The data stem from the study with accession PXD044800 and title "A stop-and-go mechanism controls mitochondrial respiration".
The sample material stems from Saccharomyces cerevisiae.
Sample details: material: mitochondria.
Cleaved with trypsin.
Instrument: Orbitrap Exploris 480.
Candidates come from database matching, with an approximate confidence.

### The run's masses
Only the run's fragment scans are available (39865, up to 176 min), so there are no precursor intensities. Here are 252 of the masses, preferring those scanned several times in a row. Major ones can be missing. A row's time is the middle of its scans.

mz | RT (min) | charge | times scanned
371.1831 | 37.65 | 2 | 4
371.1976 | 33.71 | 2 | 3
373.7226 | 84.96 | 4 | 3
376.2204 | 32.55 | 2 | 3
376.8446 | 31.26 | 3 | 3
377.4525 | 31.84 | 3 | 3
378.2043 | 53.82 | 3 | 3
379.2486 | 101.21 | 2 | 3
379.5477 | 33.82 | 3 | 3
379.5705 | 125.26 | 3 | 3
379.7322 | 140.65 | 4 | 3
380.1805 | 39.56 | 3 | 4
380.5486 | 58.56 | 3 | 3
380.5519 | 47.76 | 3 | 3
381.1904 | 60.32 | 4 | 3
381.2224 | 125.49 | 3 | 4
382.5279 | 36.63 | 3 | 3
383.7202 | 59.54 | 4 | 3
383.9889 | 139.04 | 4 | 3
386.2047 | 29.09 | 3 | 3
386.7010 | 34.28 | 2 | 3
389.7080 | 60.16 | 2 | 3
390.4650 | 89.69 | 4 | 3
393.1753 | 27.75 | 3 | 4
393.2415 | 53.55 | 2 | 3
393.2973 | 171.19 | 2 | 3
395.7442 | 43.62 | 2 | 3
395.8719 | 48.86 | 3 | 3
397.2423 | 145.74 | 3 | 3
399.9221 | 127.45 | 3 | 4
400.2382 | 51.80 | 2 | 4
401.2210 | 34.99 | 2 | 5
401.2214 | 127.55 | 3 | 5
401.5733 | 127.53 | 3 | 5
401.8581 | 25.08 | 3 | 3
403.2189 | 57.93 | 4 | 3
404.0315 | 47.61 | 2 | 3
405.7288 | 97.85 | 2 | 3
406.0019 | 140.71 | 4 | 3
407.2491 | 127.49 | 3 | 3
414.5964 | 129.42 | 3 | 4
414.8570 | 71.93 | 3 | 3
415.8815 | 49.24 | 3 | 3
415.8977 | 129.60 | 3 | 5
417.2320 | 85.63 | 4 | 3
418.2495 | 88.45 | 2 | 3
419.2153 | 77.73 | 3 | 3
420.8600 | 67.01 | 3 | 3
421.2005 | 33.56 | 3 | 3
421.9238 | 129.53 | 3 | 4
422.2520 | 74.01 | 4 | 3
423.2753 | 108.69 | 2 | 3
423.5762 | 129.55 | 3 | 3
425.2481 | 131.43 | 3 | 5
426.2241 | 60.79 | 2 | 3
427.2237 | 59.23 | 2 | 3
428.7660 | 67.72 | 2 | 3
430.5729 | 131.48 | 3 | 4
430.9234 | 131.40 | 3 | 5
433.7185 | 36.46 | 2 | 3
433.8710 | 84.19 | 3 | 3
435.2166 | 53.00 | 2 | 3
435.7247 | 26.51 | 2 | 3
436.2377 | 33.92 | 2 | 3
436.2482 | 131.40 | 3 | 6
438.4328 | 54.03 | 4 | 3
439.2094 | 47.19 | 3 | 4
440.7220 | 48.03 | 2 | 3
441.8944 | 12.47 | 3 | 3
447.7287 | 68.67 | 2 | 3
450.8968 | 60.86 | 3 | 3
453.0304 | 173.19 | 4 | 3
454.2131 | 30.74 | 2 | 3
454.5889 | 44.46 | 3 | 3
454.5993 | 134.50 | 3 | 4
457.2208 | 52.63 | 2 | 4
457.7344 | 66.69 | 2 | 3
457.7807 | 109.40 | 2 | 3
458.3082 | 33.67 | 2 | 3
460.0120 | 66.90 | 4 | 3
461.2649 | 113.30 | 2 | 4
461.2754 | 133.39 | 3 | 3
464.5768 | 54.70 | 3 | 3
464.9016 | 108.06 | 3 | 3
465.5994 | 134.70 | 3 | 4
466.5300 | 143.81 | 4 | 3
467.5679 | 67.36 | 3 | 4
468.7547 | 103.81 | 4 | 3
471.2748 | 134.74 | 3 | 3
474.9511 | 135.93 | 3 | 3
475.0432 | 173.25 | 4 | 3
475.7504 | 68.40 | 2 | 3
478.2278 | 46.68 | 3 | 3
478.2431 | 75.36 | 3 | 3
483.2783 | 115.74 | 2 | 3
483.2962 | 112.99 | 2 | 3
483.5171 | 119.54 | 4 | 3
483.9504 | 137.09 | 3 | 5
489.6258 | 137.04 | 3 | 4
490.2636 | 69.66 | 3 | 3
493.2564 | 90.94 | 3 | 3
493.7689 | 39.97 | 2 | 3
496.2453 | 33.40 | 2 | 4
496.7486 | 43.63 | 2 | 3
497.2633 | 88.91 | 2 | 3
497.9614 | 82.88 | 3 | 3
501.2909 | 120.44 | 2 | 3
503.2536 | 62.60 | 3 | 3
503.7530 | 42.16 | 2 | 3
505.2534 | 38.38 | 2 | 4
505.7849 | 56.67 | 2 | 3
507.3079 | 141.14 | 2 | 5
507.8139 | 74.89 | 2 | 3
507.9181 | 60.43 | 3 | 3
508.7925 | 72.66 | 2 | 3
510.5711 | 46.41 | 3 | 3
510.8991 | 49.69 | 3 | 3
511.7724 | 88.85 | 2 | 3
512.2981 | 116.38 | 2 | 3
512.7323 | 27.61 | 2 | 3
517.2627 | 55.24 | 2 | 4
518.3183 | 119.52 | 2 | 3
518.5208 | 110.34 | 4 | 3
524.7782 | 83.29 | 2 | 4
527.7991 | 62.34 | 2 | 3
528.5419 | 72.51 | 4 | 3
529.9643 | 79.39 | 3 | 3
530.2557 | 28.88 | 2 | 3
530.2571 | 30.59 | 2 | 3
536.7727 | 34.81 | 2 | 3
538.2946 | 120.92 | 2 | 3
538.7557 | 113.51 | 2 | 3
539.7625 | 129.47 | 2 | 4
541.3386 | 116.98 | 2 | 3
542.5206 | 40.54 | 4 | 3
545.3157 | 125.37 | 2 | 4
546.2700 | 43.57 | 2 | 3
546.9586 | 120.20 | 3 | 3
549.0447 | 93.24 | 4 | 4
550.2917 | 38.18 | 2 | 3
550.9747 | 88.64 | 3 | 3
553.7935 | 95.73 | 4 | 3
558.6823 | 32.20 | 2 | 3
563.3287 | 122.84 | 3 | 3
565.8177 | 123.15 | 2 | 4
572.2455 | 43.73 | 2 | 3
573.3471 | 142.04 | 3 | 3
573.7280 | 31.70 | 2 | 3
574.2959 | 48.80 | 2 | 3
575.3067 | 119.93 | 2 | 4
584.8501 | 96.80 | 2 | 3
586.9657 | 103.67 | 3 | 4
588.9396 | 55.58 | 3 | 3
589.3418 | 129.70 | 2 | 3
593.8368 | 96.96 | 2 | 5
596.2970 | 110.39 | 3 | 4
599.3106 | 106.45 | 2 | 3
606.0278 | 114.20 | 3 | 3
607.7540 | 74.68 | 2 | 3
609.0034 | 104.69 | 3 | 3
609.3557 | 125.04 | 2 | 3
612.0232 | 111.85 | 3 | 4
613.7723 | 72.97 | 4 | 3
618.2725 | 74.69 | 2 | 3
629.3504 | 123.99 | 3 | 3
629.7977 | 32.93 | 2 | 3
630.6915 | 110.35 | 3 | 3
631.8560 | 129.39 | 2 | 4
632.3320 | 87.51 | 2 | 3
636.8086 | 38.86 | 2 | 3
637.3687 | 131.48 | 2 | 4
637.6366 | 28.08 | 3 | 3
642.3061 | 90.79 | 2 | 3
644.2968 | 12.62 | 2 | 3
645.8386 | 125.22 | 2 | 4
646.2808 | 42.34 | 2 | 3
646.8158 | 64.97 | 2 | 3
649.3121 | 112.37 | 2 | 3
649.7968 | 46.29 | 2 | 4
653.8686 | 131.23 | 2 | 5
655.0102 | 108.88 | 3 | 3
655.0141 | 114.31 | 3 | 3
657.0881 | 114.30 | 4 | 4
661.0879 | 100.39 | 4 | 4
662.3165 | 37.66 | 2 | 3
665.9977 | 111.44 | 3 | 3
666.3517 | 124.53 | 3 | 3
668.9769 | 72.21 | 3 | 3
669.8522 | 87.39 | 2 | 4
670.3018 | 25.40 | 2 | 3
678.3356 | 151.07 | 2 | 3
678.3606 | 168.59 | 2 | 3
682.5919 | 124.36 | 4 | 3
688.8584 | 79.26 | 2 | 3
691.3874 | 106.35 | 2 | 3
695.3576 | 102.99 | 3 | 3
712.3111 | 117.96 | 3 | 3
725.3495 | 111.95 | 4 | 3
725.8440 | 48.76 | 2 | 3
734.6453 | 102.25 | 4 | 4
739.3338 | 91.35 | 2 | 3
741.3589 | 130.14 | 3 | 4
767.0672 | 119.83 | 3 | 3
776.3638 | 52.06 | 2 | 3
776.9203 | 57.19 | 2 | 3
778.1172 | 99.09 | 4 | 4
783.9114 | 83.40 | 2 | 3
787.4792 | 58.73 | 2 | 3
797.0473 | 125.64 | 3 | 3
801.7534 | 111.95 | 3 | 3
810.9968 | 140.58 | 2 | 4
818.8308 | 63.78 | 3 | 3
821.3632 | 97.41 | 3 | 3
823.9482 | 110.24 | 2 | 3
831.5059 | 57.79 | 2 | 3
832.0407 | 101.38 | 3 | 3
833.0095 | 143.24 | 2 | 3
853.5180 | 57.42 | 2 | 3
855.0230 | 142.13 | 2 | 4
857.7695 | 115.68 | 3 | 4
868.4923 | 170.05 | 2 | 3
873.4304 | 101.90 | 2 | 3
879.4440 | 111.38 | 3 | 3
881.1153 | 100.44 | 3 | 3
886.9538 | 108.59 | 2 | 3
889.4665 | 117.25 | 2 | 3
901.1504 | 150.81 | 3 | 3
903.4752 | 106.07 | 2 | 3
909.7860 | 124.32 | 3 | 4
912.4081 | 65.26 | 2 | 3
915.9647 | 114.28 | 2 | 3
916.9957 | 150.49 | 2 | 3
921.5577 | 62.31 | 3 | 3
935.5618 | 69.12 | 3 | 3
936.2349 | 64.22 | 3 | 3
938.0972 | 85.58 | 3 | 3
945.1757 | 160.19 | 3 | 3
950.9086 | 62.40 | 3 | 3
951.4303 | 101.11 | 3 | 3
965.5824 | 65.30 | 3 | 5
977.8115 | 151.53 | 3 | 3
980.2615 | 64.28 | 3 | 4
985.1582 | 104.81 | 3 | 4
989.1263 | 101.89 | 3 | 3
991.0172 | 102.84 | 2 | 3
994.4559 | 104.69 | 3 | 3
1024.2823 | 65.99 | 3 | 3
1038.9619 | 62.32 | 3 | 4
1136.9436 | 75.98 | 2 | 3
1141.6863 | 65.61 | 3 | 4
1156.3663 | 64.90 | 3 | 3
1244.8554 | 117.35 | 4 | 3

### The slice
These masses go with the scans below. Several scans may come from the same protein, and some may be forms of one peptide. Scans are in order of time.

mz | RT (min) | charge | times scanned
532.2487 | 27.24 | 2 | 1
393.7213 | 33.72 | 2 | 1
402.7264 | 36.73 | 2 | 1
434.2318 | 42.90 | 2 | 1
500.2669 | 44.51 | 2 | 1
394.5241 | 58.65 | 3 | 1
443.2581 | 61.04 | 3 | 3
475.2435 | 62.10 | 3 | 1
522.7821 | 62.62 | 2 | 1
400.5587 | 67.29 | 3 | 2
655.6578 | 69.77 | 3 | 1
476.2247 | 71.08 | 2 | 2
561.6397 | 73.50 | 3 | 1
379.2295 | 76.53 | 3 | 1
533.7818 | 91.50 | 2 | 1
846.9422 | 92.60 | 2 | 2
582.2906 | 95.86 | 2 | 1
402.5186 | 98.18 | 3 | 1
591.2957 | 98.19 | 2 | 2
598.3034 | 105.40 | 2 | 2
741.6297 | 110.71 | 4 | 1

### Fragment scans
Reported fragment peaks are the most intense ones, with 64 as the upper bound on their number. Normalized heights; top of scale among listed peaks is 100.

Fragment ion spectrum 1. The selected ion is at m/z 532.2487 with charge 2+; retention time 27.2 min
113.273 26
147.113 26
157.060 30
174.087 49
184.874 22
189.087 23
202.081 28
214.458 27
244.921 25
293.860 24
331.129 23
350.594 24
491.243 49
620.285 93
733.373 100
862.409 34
Fragment assignments: y(1) (147.11); y(4) (491.24); y(5) (620.29); y(6) (733.37); y(7) (862.41); b(2) (202.08); b(3) (331.13); a(2) (174.09)
Peptide candidates:
1. NSELESQEK [0.99]
Source protein: Valine/tyrosine/tryptophan amino-acid permease 1 (TAT1, P38085)

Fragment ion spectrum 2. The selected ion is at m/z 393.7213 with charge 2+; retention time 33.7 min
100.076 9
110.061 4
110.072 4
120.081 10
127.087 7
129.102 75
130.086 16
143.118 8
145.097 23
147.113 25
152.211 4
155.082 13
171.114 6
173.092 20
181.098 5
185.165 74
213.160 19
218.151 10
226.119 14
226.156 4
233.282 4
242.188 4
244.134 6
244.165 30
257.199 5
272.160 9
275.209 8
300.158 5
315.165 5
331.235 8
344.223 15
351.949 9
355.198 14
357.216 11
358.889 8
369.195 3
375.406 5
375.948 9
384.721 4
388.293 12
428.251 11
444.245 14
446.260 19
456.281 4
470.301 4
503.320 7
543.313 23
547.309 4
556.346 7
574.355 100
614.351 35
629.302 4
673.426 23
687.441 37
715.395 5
Fragment assignments: y(1) (147.11); y(2) (244.17); y(4) (543.31); y(4)²⁺ (272.16); y(5) (614.35); y(6) (715.40); b(2) (173.09); b(4) (357.22); y(1)-H2O (129.10); y(1)-NH3 (130.09); y(2)-H2O (226.16); b(2)-H2O (155.08); b(3)-H2O (226.12); a(2) (145.10); precursor-H2O²⁺ (384.72)
Peptide candidates:
1. ATALE[+57.0215]PK [0.75]
Source protein: Superkiller protein 3 (SKI3, P17883), if the peptide is right

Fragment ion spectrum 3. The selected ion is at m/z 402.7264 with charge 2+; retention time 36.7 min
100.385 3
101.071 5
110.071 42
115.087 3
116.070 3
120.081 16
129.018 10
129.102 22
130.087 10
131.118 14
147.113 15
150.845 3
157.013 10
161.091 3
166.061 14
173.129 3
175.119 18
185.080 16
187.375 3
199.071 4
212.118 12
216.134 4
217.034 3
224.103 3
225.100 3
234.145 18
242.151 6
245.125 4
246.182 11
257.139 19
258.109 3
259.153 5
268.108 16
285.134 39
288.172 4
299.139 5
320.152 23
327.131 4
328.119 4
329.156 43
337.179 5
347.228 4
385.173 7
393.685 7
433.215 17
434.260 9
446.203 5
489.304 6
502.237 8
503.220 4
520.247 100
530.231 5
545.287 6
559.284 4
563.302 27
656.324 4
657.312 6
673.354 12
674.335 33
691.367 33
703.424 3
Fragment assignments: y(1) (147.11); y(2) (234.15); y(3) (347.23); y(4) (434.26); y(5) (563.30); y(6) (691.37); b(2) (242.15); y(1)-H2O (129.10); y(1)-NH3 (130.09); y(2)-H2O (216.13); y(5)-H2O (545.29); y(6)-H2O (673.35); y(6)-NH3 (674.34); y(6)-H2O²⁺ (337.18); imm. Q (101.07)
Peptide candidates:
1. IQESLSK [0.99]
Source protein: J domain-containing protein 1 (JID1, Q12350)

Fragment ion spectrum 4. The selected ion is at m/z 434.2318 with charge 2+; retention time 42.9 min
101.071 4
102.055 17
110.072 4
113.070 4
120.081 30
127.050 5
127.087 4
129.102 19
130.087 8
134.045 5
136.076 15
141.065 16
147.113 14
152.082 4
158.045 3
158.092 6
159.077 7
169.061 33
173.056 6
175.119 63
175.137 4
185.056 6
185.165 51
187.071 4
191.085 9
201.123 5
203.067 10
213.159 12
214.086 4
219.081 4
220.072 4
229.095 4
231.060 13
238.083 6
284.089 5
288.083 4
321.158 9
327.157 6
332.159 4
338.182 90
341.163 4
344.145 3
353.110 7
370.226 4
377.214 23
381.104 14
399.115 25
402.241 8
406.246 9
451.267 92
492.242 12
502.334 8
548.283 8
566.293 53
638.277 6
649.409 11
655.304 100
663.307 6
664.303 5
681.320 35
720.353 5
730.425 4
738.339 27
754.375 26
Fragment assignments: y(1) (175.12); y(3) (377.21); y(4) (492.24); y(5) (655.30); y(6) (754.38); b(2) (213.16); y(1)-NH3 (158.09); y(5)-NH3 (638.28); a(2) (185.17); imm. Y (136.08)
Peptide candidates:
1. IVYDTTR [0.98]
Source protein: J domain-containing protein 1 (JID1, Q12350)

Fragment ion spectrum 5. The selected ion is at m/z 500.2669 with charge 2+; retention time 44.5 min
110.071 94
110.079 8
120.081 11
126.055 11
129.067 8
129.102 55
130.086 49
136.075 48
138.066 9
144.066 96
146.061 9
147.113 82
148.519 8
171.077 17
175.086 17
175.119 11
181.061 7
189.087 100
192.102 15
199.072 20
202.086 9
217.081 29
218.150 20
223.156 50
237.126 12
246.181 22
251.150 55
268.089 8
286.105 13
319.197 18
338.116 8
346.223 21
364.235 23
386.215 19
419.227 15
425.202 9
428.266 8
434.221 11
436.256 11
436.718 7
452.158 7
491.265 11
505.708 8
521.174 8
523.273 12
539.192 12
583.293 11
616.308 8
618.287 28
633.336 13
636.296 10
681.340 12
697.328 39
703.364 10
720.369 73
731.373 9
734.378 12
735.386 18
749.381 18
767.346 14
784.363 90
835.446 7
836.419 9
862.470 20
Fragment assignments: y(1) (147.11); y(2) (218.15); y(3) (319.20); y(4) (434.22); y(5) (636.30); y(6) (749.38); y(7) (862.47); b(2) (251.15); b(3) (364.24); b(5) (681.34); y(1)-H2O (129.10); y(1)-NH3 (130.09); y(5)-H2O (618.29); y(6)-H2O (731.37); b(3)-H2O (346.22); a(2) (223.16); precursor-H2O²⁺ (491.27); imm. H (110.07)
Peptide candidates:
1. HLIW[+15.9949]DTAK [0.90]
Source protein: Succinate dehydrogenase [ubiquinone] cytochrome b subunit, mitochondrial (SDH3, P33421)

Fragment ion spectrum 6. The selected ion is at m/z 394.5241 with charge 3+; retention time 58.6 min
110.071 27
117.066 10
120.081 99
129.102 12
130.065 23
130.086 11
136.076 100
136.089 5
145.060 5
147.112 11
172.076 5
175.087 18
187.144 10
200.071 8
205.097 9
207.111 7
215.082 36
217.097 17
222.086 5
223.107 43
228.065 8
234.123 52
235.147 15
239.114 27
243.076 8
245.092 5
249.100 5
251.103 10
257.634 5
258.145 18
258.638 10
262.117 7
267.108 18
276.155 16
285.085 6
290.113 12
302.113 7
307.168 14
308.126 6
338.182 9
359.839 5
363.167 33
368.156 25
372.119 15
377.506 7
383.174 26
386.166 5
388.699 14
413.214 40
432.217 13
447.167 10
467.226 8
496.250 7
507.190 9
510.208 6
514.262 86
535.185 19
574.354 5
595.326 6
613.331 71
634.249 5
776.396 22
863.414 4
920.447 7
Fragment assignments: y(1) (147.11); y(2) (276.16); y(3) (413.21); y(3)²⁺ (207.11); y(4) (514.26); y(4)²⁺ (257.63); y(5) (613.33); y(5)²⁺ (307.17); y(6) (776.40); y(6)²⁺ (388.70); y(7)²⁺ (432.22); y(8) (920.45); b(2) (262.12); y(1)-H2O (129.10); y(1)-NH3 (130.09); y(2)-H2O (258.15); y(4)-H2O (496.25); b(2)-NH3 (245.09); b(3)-NH3 (302.11); a(2) (234.12); internal GS-CO (117.07); internal GS (145.06); internal FG (205.10); internal SY-CO (223.11); internal TH (239.11); internal HE-H2O (249.10); internal SY (251.10); internal HE (267.11); internal GSY-H2O (290.11); internal GSY (308.13); internal VTH (338.18); internal THE (368.16); internal VTHE (467.23); imm. H (110.07); imm. F (120.08); imm. Y (136.08)
Peptide candidates:
1. NFGSYVTHEK [0.99]
Source protein: Dynein light chain 1, cytoplasmic (DYN2, Q02647)

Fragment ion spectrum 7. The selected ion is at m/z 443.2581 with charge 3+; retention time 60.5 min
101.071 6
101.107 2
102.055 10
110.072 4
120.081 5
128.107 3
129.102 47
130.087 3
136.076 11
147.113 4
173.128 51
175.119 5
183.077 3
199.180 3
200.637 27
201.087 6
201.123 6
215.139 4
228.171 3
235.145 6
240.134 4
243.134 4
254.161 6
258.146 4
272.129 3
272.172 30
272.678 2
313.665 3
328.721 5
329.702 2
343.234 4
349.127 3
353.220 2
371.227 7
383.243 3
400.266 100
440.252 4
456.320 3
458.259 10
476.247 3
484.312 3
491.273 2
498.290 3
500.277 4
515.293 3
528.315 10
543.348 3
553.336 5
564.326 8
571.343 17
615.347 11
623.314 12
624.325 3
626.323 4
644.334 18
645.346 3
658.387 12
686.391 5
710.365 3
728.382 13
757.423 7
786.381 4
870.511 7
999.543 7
Fragment assignments: y(1) (147.11); y(3) (400.27); y(3)²⁺ (200.64); y(4) (515.29); y(4)²⁺ (258.15); y(5) (644.33); y(6) (757.42); y(7) (870.51); y(8) (999.54); y(8)²⁺ (500.28); y(9)²⁺ (564.33); b(2) (201.12); b(4) (458.26); b(5) (571.34); y(1)-H2O (129.10); y(1)-NH3 (130.09); y(3)-NH3 (383.24); y(5)-H2O (626.32); y(5)-H2O²⁺ (313.67); y(8)-H2O²⁺ (491.27); b(4)-H2O (440.25); b(5)-H2O (553.34); a(2) (173.13); a(5) (543.35); internal EL-CO (215.14); internal VK (228.17); internal EL (243.13); internal PR (254.16); internal KEL-H2O (353.22); internal KEL (371.23); internal KELI (484.31); imm. K (101.11); imm. E (102.06)
Peptide candidates:
1. TVKELIEDPRK [0.99]
Source protein: Dihydrolipoyllysine-residue succinyltransferase component of 2-oxoglutarate dehydrogenase complex, mitochondrial (KGD2, P19262)

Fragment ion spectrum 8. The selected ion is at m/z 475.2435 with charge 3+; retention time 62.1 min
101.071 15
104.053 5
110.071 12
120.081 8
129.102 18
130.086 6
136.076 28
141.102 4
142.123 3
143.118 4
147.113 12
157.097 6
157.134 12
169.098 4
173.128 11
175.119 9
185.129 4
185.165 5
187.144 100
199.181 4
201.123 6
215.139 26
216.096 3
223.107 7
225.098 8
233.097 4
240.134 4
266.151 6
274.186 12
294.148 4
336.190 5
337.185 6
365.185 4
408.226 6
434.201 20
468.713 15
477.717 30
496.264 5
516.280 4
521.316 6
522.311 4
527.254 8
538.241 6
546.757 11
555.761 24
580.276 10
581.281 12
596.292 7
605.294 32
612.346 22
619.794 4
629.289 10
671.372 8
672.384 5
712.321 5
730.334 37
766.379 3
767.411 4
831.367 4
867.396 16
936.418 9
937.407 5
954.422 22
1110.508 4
Fragment assignments: nothing assigned
Peptide candidates: unknown

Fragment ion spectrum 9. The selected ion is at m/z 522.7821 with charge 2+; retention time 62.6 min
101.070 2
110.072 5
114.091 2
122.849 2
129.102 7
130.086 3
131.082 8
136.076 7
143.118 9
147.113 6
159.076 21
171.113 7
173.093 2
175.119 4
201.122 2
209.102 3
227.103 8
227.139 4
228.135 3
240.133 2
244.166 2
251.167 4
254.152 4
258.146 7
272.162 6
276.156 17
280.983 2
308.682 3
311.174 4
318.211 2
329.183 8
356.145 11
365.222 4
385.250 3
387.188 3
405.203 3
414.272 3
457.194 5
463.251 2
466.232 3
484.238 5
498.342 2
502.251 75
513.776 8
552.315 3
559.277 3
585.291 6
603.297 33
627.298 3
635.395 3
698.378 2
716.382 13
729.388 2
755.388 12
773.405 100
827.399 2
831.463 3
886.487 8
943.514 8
Fragment assignments: y(1) (147.11); y(2) (276.16); y(3) (405.20); y(4) (502.25); y(5) (603.30); y(6) (716.38); y(7) (773.41); y(8) (886.49); y(9) (943.51); b(2) (159.08); b(3) (272.16); b(4) (329.18); y(1)-H2O (129.10); y(1)-NH3 (130.09); y(2)-H2O (258.15); y(3)-H2O (387.19); y(4)-H2O (484.24); y(5)-H2O (585.29); y(6)-H2O (698.38); y(7)-H2O (755.39); y(9)-H2O²⁺ (463.25); b(3)-H2O (254.15); b(4)-H2O (311.17); a(2) (131.08); a(3) (244.17); precursor-H2O²⁺ (513.78); internal GI-CO (143.12); internal GI (171.11); internal PE (227.10); internal GIG (228.14); internal PEE (356.15); internal TPEE (457.19)
Peptide candidates:
1. TGIGLTPEEK [0.99]
Source protein: Mitochondrial inner membrane protease ATP23 (ATP23, P53722)

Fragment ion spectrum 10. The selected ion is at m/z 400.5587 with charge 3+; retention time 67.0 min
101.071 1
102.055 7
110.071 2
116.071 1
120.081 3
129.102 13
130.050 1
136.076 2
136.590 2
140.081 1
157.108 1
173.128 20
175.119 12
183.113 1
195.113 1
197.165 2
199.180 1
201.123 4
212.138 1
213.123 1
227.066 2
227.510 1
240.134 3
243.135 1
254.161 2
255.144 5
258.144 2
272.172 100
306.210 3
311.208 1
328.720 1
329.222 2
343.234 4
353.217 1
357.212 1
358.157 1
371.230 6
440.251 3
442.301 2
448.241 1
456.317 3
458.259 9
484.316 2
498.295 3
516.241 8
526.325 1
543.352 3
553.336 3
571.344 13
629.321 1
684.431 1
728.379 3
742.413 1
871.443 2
Relative to scan 7, this peptide measures about 128.10 Da lighter. The peaks in common include that scan's b(2), b(4) and b(5). Moved by the same mass, divided by the ion's charge: scan 7's y(3) to 272.17 (y(2) here), y(3)²⁺ to 136.59 (y(2)²⁺ here), y(5) to 516.24 (y(4) here), y(6) to 629.32 (y(5) here), y(7) to 742.41 (y(6) here).
Fragment assignments: y(1) (175.12); y(2) (272.17); y(2)²⁺ (136.59); y(4) (516.24); y(5) (629.32); y(6) (742.41); y(7) (871.44); b(2) (201.12); b(3) (329.22); b(4) (458.26); b(5) (571.34); b(6) (684.43); y(1)-H2O (157.11); y(2)-H2O (254.16); y(2)-NH3 (255.14); b(2)-H2O (183.11); b(3)-H2O (311.21); b(4)-H2O (440.25); b(5)-H2O (553.34); a(2) (173.13); a(5) (543.35); internal KE-H2O (240.13); internal EL (243.14); internal KE (258.14); internal KEL-H2O (353.22); internal VKE (357.21); internal KEL (371.23); internal KELI (484.32); imm. E (102.06)
Peptide candidates:
1. TVKELIEDPR [0.99]
Source protein: Dihydrolipoyllysine-residue succinyltransferase component of 2-oxoglutarate dehydrogenase complex, mitochondrial (KGD2, P19262)

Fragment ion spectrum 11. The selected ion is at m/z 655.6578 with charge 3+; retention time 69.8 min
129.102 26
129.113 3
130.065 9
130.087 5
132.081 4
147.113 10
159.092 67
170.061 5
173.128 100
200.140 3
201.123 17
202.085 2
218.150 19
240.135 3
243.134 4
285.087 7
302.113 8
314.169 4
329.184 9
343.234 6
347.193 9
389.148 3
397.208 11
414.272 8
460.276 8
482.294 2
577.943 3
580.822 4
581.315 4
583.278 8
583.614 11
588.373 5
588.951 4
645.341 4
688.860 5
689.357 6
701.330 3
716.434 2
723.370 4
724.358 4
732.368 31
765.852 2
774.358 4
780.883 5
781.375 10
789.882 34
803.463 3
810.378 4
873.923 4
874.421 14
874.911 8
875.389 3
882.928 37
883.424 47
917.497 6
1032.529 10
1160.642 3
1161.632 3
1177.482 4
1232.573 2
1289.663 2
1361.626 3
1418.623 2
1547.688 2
Fragment assignments: y(1) (147.11); y(2) (218.15); y(3) (347.19); y(4) (460.28); y(5) (588.37); y(6) (716.43); y(7) (803.46); y(8) (917.50); y(9) (1032.53); y(10) (1160.64); y(10)²⁺ (580.82); y(11) (1289.66); y(11)²⁺ (645.34); y(12)²⁺ (688.86); y(13)²⁺ (732.37); y(14)²⁺ (789.88); y(15)²⁺ (882.93); y(15)³⁺ (588.95); b(2) (201.12); b(15)²⁺ (874.42); y(1)-H2O (129.10); y(1)-NH3 (130.09); y(2)-H2O (200.14); y(3)-H2O (329.18); y(13)-H2O²⁺ (723.37); y(14)-H2O²⁺ (780.88); y(14)-NH3²⁺ (781.38); y(15)-H2O²⁺ (873.92); a(2) (173.13); internal IE (243.13); internal WD (302.11); internal IEA (314.17); internal WDS (389.15); imm. W (159.09); y(12)²⁺ iso1 (689.36); y(15)²⁺ iso1 (883.42)
Peptide candidates:
1. SLWDSSEKDNSQKIEAK [0.99]
Source protein: Succinate dehydrogenase [ubiquinone] cytochrome b small subunit, mitochondrial (SDH4, P37298)

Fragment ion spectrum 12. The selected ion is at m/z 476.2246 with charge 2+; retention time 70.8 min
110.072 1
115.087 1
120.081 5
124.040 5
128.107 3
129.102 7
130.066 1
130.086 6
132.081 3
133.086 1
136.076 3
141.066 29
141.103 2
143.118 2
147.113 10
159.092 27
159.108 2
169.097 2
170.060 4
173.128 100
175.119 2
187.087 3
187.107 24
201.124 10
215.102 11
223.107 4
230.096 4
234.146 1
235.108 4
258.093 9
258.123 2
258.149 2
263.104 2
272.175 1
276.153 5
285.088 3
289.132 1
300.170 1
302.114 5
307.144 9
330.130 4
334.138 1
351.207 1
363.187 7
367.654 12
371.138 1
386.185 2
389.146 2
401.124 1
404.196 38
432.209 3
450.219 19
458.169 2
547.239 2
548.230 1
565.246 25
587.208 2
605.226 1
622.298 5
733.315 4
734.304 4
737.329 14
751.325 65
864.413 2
Relative to scan 11, the neutral mass is about 1013.52 Da lighter. Shared peaks include scan 11's b(2) and y(1). Shifted by that mass: that scan's y(11) to 276.15 (y(2) here).
Fragment assignments: y(1) (147.11); y(2) (276.15); y(3) (363.19); y(4) (450.22); y(5) (565.25); y(6) (751.33); y(7) (864.41); b(2) (201.12); y(1)-H2O (129.10); y(1)-NH3 (130.09); y(4)-H2O (432.21); y(5)-H2O (547.24); y(6)-H2O (733.32); y(6)-NH3 (734.30); y(6)-NH3²⁺ (367.65); a(2) (173.13); internal LW-CO (272.18); internal LW (300.17); internal WD (302.11); internal WDS-H2O (371.14); internal WDS (389.15); imm. W (159.09)
Peptide candidates:
1. SLWDSSEK [0.99]
Source protein: Succinate dehydrogenase [ubiquinone] cytochrome b small subunit, mitochondrial (SDH4, P37298)

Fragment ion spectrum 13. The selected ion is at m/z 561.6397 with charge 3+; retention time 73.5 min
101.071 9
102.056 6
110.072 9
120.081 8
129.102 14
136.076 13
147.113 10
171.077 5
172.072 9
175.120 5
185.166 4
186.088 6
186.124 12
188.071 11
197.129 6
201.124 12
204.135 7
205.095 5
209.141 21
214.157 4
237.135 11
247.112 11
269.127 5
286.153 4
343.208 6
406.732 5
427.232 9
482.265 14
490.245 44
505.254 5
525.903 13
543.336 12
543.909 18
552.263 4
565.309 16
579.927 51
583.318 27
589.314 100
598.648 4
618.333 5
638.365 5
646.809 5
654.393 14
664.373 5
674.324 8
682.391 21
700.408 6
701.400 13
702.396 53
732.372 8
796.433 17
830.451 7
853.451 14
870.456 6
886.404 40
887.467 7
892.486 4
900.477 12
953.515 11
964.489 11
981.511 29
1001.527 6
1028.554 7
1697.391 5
Fragment assignments: y(2) (247.11); y(4) (490.25); y(5) (589.31); y(6) (702.40); y(7) (830.45); y(8) (887.47); y(9) (1001.53); b(2) (286.15); b(4) (482.27); b(5) (583.32); b(6) (682.39); b(7) (796.43); b(8) (853.45); b(8)²⁺ (427.23); b(9) (981.51); y(7)-H2O²⁺ (406.73); y(8)-NH3 (870.46); b(2)-NH3 (269.13); b(5)-H2O (565.31); b(6)-H2O (664.37); b(9)-NH3 (964.49); a(1) (102.06); a(6) (654.39); a(9) (953.52); internal NG (172.07); internal GQ (186.09); internal PV (197.13); internal VT (201.12); internal VSR (343.21); imm. Q (101.07)
Peptide candidates:
1. ERPVTVNGQIVSRPM [0.99]
Source protein: Dihydrolipoyllysine-residue succinyltransferase component of 2-oxoglutarate dehydrogenase complex, mitochondrial (KGD2, P19262)

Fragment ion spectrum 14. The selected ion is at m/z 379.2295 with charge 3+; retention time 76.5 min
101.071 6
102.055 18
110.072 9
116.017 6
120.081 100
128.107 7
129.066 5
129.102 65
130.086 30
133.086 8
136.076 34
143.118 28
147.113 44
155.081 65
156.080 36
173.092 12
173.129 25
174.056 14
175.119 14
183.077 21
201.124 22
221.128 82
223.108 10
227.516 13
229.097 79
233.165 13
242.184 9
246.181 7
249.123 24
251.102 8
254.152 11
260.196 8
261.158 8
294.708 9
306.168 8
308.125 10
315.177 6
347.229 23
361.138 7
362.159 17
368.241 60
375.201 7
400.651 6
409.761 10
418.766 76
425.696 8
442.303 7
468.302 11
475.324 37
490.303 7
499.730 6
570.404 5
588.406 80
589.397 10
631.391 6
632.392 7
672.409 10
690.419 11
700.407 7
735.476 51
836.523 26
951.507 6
Fragment assignments: y(1) (147.11); y(2) (246.18); y(3) (347.23); y(4) (475.32); y(5) (588.41); y(5)²⁺ (294.71); y(6) (735.48); y(6)²⁺ (368.24); y(7) (836.52); y(7)²⁺ (418.77); y(8)²⁺ (468.30); y(1)-H2O (129.10); y(1)-NH3 (130.09); y(7)-H2O²⁺ (409.76); b(2)-H2O (183.08); a(1) (102.06); a(2) (173.09); internal VT-CO (173.13); internal VT (201.12); internal TF-CO (221.13); internal FL-CO (233.17); internal LK (242.18); internal TF (249.12); internal FL (261.16); internal LKTV (442.30); internal TFLK (490.30); imm. F (120.08)
Peptide candidates:
1. EAVTFLKTVK [0.99]
Source protein: Dihydrolipoyllysine-residue succinyltransferase component of 2-oxoglutarate dehydrogenase complex, mitochondrial (KGD2, P19262)

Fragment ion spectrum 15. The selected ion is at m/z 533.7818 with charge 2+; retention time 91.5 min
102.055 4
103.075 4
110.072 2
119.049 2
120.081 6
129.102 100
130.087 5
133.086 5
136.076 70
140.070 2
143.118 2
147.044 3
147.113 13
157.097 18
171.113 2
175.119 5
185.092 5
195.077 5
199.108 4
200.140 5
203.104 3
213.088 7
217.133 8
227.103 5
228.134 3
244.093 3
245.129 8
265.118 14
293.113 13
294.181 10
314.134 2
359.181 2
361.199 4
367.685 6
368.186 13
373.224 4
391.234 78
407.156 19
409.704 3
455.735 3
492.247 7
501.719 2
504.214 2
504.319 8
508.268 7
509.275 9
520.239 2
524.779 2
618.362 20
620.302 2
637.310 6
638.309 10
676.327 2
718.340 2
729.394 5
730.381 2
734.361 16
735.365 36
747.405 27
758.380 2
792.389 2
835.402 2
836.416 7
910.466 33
Fragment assignments: y(1) (147.11); y(2) (294.18); y(3) (391.23); y(4) (504.32); y(5) (618.36); y(6) (747.41); y(7) (910.47); y(7)²⁺ (455.74); b(2) (157.10); b(6) (676.33); y(1)-NH3 (130.09); y(3)-H2O (373.22); y(6)-H2O (729.39); y(6)-NH3 (730.38); a(2) (129.10); precursor-H2O²⁺ (524.78); internal NI-CO (200.14); internal PF-CO (217.13); internal NI (228.13); internal EN (244.09); internal PF (245.13); internal YE-CO (265.12); internal YE (293.11); internal YEN (407.16); internal YENI (520.24); imm. E (102.06); imm. F (120.08); imm. Y (136.08)
Peptide candidates:
1. GVYENIPFK [0.99]
Source protein: Cytochrome c oxidase subunit 8, mitochondrial (COX8, P04039)

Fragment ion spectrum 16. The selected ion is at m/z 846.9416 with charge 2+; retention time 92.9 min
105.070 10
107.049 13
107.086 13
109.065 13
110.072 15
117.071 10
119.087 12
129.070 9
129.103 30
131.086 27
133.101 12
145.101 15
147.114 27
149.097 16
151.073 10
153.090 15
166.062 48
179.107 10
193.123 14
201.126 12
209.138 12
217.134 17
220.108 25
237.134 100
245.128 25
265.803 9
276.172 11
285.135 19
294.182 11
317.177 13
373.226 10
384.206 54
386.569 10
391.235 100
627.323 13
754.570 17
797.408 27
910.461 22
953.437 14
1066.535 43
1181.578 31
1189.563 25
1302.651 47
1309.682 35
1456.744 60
Relative to scan 15, this peptide measures about 626.32 Da heavier. The peaks in common include that scan's y(1), y(2), y(3) and y(7). Shifted by that mass: scan 15's b(6) to 1302.65 (b(11) here).
Fragment assignments: y(1) (147.11); y(2) (294.18); y(3) (391.24); y(7) (910.46); y(10) (1181.58); y(11) (1309.68); y(12) (1456.74); y(13)²⁺ (797.41); b(2) (237.13); b(3) (384.21); b(5) (627.32); b(10) (1189.56); b(11) (1302.65); y(1)-H2O (129.10); y(2)-H2O (276.17); y(3)-H2O (373.23); a(2) (209.14); internal PF-CO (217.13); internal PF (245.13); internal HF (285.14); imm. H (110.07)
Peptide candidates:
1. VHFKDGVYENIPFK [0.99]
Source protein: Cytochrome c oxidase subunit 8, mitochondrial (COX8, P04039)

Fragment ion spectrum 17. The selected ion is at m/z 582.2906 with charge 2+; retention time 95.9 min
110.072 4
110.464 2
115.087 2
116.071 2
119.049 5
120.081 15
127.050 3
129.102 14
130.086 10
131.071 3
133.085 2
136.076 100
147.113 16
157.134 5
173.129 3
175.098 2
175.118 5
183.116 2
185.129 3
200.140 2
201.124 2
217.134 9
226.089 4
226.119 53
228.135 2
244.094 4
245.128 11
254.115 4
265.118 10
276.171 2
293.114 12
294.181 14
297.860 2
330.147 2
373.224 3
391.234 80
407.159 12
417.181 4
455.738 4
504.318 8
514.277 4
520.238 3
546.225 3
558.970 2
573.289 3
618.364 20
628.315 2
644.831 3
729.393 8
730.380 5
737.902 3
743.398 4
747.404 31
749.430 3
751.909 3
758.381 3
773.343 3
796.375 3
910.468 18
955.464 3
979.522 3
Compared with scan 15, this peptide measures about 97.02 Da heavier. The peaks in common include that scan's y(1), y(2), y(3), y(4), y(5), y(6), y(7) and y(7)²⁺. Moved by the same mass: scan 15's b(2) to 254.12 (b(3) here), b(6) to 773.34 (b(7) here).
Fragment assignments: y(1) (147.11); y(2) (294.18); y(3) (391.23); y(4) (504.32); y(5) (618.36); y(6) (747.40); y(7) (910.47); y(7)²⁺ (455.74); b(3) (254.12); b(4) (417.18); b(5) (546.23); b(7) (773.34); y(1)-H2O (129.10); y(1)-NH3 (130.09); y(2)-H2O (276.17); y(3)-H2O (373.22); y(6)-H2O (729.39); y(6)-NH3 (730.38); a(2) (127.05); a(3) (226.12); precursor-H2O²⁺ (573.29); internal NI-CO (200.14); internal PF-CO (217.13); internal NI (228.14); internal EN (244.09); internal PF (245.13); internal YE-CO (265.12); internal YE (293.11); internal YEN (407.16); internal YENI (520.24); imm. F (120.08); imm. Y (136.08)
Peptide candidates:
1. D[-18.0106]GVYENIPFK [0.85]
Source protein: Cytochrome c oxidase subunit 8, mitochondrial (COX8, P04039)

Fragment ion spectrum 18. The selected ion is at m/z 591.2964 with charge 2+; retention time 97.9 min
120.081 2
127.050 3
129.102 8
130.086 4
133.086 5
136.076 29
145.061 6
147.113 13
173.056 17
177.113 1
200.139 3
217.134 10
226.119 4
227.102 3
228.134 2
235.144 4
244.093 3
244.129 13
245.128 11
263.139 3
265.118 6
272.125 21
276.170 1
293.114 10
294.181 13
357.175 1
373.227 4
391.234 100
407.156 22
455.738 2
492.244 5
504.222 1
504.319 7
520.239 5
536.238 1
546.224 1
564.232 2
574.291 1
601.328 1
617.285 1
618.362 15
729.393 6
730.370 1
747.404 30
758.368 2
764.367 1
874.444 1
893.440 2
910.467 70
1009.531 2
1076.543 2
Relative to scan 17, the neutral mass is about 18.01 Da heavier. The peaks in common include scan 17's y(1), y(2), y(3), y(4), y(5), y(6), y(7) and y(7)²⁺. Shifted by that mass: that scan's b(3) to 272.13, b(5) to 564.23.
Fragment assignments: y(1) (147.11); y(2) (294.18); y(3) (391.23); y(4) (504.32); y(5) (618.36); y(6) (747.40); y(7) (910.47); y(7)²⁺ (455.74); y(8) (1009.53); b(2) (173.06); b(3) (272.13); b(5) (564.23); y(1)-H2O (129.10); y(1)-NH3 (130.09); y(2)-H2O (276.17); y(3)-H2O (373.23); y(6)-H2O (729.39); y(6)-NH3 (730.37); y(7)-NH3 (893.44); b(5)-H2O (546.22); a(2) (145.06); a(3) (244.13); a(5) (536.24); internal NI-CO (200.14); internal PF-CO (217.13); internal NI (228.13); internal VY-CO (235.14); internal EN (244.09); internal PF (245.13); internal VY (263.14); internal YE-CO (265.12); internal YE (293.11); internal ENI (357.18); internal YEN (407.16); internal YENI (520.24); imm. F (120.08); imm. Y (136.08)
Peptide candidates:
1. DGVYENIPFK [0.99]
Source protein: Cytochrome c oxidase subunit 8, mitochondrial (COX8, P04039)

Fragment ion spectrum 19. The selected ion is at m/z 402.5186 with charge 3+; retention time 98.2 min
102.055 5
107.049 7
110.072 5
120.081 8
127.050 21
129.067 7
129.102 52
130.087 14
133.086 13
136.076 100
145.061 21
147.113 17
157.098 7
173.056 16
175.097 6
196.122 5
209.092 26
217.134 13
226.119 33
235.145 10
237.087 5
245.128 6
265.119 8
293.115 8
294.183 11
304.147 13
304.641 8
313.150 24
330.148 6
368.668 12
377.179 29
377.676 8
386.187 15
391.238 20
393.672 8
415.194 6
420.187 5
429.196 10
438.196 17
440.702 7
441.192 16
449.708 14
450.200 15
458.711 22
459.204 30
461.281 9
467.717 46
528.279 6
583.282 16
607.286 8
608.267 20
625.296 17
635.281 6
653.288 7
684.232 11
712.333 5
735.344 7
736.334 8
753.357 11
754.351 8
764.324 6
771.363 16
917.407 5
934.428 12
Compared with scan 18, the neutral mass is about 23.96 Da heavier. The peaks in common include that scan's b(2), y(1), y(2) and y(3). Moved by the same mass, divided by the ion's charge: scan 18's y(6) to 771.36, y(7) to 934.43, y(7)²⁺ to 467.72.
Fragment assignments: y(1) (147.11); y(2) (294.18); y(3) (391.24); y(3)²⁺ (196.12); y(6) (771.36); y(6)²⁺ (386.19); y(7) (934.43); y(7)²⁺ (467.72); b(2) (173.06); y(1)-H2O (129.10); y(1)-NH3 (130.09); y(6)-H2O (753.36); y(6)-H2O²⁺ (377.18); y(6)-NH3²⁺ (377.68); y(7)-NH3 (917.41); y(7)-H2O²⁺ (458.71); y(7)-NH3²⁺ (459.20); b(6)-H2O (684.23); a(2) (145.06); internal GV (157.10); internal PF-CO (217.13); internal PF (245.13); imm. F (120.08); imm. Y (136.08)
Peptide candidates:
1. DGVYENIPFK plus an aluminium ion in place of three protons (+23.958 Da), site not determined [0.90]
Source protein: Cytochrome c oxidase subunit 8, mitochondrial (COX8, P04039)

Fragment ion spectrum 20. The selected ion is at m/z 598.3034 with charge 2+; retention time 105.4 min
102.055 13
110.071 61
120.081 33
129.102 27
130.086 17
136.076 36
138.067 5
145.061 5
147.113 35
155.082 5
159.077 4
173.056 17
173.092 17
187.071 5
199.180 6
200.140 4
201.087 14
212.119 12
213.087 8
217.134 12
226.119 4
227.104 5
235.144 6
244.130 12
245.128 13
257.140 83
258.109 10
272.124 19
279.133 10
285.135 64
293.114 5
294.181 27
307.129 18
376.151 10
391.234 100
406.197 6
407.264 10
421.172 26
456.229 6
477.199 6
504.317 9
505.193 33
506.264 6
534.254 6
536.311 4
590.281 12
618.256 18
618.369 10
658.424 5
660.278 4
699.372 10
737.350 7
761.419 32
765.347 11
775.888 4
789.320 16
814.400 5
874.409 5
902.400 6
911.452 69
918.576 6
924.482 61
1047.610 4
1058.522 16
Compared with scan 18, the neutral mass is about 14.01 Da heavier. The peaks in common include scan 18's b(2), b(3), y(1), y(2), y(3) and y(4). Shifted by that mass: that scan's y(6) to 761.42, y(7) to 924.48.
Fragment assignments: y(1) (147.11); y(2) (294.18); y(3) (391.23); y(4) (504.32); y(6) (761.42); y(7) (924.48); b(2) (173.06); b(3) (272.12); y(1)-H2O (129.10); y(1)-NH3 (130.09); a(2) (145.06); a(3) (244.13); internal VYE[+14.0157] (406.20); internal YE[+14.0157]N (421.17); internal YE[+14.0157]NI (534.25); imm. F (120.08); imm. Y (136.08)
Peptide candidates:
1. DGVYE[+14.0157]NIPFK [0.90]
Source protein: Cytochrome c oxidase subunit 8, mitochondrial (COX8, P04039)

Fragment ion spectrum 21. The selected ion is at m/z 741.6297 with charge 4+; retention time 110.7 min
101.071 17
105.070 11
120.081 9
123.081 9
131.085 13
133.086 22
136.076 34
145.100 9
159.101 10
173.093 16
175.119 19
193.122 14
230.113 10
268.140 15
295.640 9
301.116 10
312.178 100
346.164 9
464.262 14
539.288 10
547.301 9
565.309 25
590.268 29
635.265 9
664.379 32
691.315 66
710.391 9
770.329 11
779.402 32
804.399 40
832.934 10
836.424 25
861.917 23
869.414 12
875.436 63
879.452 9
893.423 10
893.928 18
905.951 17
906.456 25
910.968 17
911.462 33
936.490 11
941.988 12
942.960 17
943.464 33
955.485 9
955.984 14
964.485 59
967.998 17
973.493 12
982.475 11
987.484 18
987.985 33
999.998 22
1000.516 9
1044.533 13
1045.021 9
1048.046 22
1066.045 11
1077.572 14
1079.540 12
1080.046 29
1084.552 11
Fragment assignments: y(1) (175.12); y(2) (312.18); y(4) (590.27); y(4)²⁺ (295.64); y(5) (691.32); y(5)²⁺ (346.16); y(6) (804.40); y(7) (875.44); b(15)²⁺ (832.93); b(16)²⁺ (906.46); b(17)²⁺ (987.99); b(18)²⁺ (1044.53); b(19)²⁺ (1080.05); b(2)-H2O (268.14); b(4)-H2O (464.26); b(5)-H2O (565.31); b(6)-H2O (664.38); b(7)-NH3 (779.40); b(8)-NH3 (836.42); b(9)-NH3 (964.49); b(10)-NH3 (1077.57); b(10)-NH3²⁺ (539.29); b(13)-NH3²⁺ (710.39); imm. Q (101.07); imm. Y (136.08)
Peptide candidates:
1. ERPVTVNGQIVSRPMM[+15.9949]YLALTYDHR as its M+1 isotope [0.50]
2. ERPVTVN[+0.9840]GQIVSRPMM[+15.9949]YLALTYDHR [0.20]
3. ERPVTVNGQIVSRPM[+15.9949]MYLALTYDHR as its M+1 isotope [0.15]
Source protein: Dihydrolipoyllysine-residue succinyltransferase component of 2-oxoglutarate dehydrogenase complex, mitochondrial (KGD2, P19262)

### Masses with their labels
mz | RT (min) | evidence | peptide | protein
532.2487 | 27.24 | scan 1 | NSELESQEK | TAT1
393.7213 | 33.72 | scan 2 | ATALE[+57.0215]PK (uncertain) | SKI3, if the peptide is right
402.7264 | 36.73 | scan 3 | IQESLSK | JID1
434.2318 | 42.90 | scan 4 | IVYDTTR | JID1
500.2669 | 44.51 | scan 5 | HLIW[+15.9949]DTAK | SDH3
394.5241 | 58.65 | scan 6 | NFGSYVTHEK | DYN2
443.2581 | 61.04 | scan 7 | TVKELIEDPRK | KGD2
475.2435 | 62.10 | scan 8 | unknown | -
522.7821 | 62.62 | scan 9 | TGIGLTPEEK | ATP23
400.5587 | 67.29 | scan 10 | TVKELIEDPR | KGD2
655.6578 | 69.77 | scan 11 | SLWDSSEKDNSQKIEAK | SDH4
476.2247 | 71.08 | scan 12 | SLWDSSEK | SDH4
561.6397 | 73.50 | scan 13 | ERPVTVNGQIVSRPM | KGD2
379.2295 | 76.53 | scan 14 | EAVTFLKTVK | KGD2
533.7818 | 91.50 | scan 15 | GVYENIPFK | COX8
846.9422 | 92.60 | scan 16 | VHFKDGVYENIPFK | COX8
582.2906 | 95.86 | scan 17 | D[-18.0106]GVYENIPFK | COX8
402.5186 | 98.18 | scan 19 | DGVYENIPFK and an aluminium ion in place of three protons (+23.958 Da), position not fixed by the fragments | COX8
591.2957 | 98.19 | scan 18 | DGVYENIPFK | COX8
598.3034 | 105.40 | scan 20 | DGVYE[+14.0157]NIPFK | COX8
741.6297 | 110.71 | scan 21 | ERPVTVNGQIVSRPMM[+15.9949]YLALTYDHR as its M+1 isotope (modification uncertain) | KGD2

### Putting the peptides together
- Scans 3 and 4: 2 peptides of J domain-containing protein 1 (JID1, Q12350). These scans cover residues 144-150 and 230-236 of its 301 residues.
- Scans 7, 10, 13, 14 and 21: 5 peptides of Dihydrolipoyllysine-residue succinyltransferase component of 2-oxoglutarate dehydrogenase complex, mitochondrial (KGD2, P19262). These scans cover residues 412-436 and 442-459 of its 463 residues.
- Scans 11 and 12: 2 peptides of Succinate dehydrogenase [ubiquinone] cytochrome b small subunit, mitochondrial (SDH4, P37298). These scans cover residues 164-180 of its 181 residues.
- Scans 15, 16, 17, 18, 19 and 20: 3 peptides of Cytochrome c oxidase subunit 8, mitochondrial (COX8, P04039). These scans cover residues 28-41 of its 78 residues.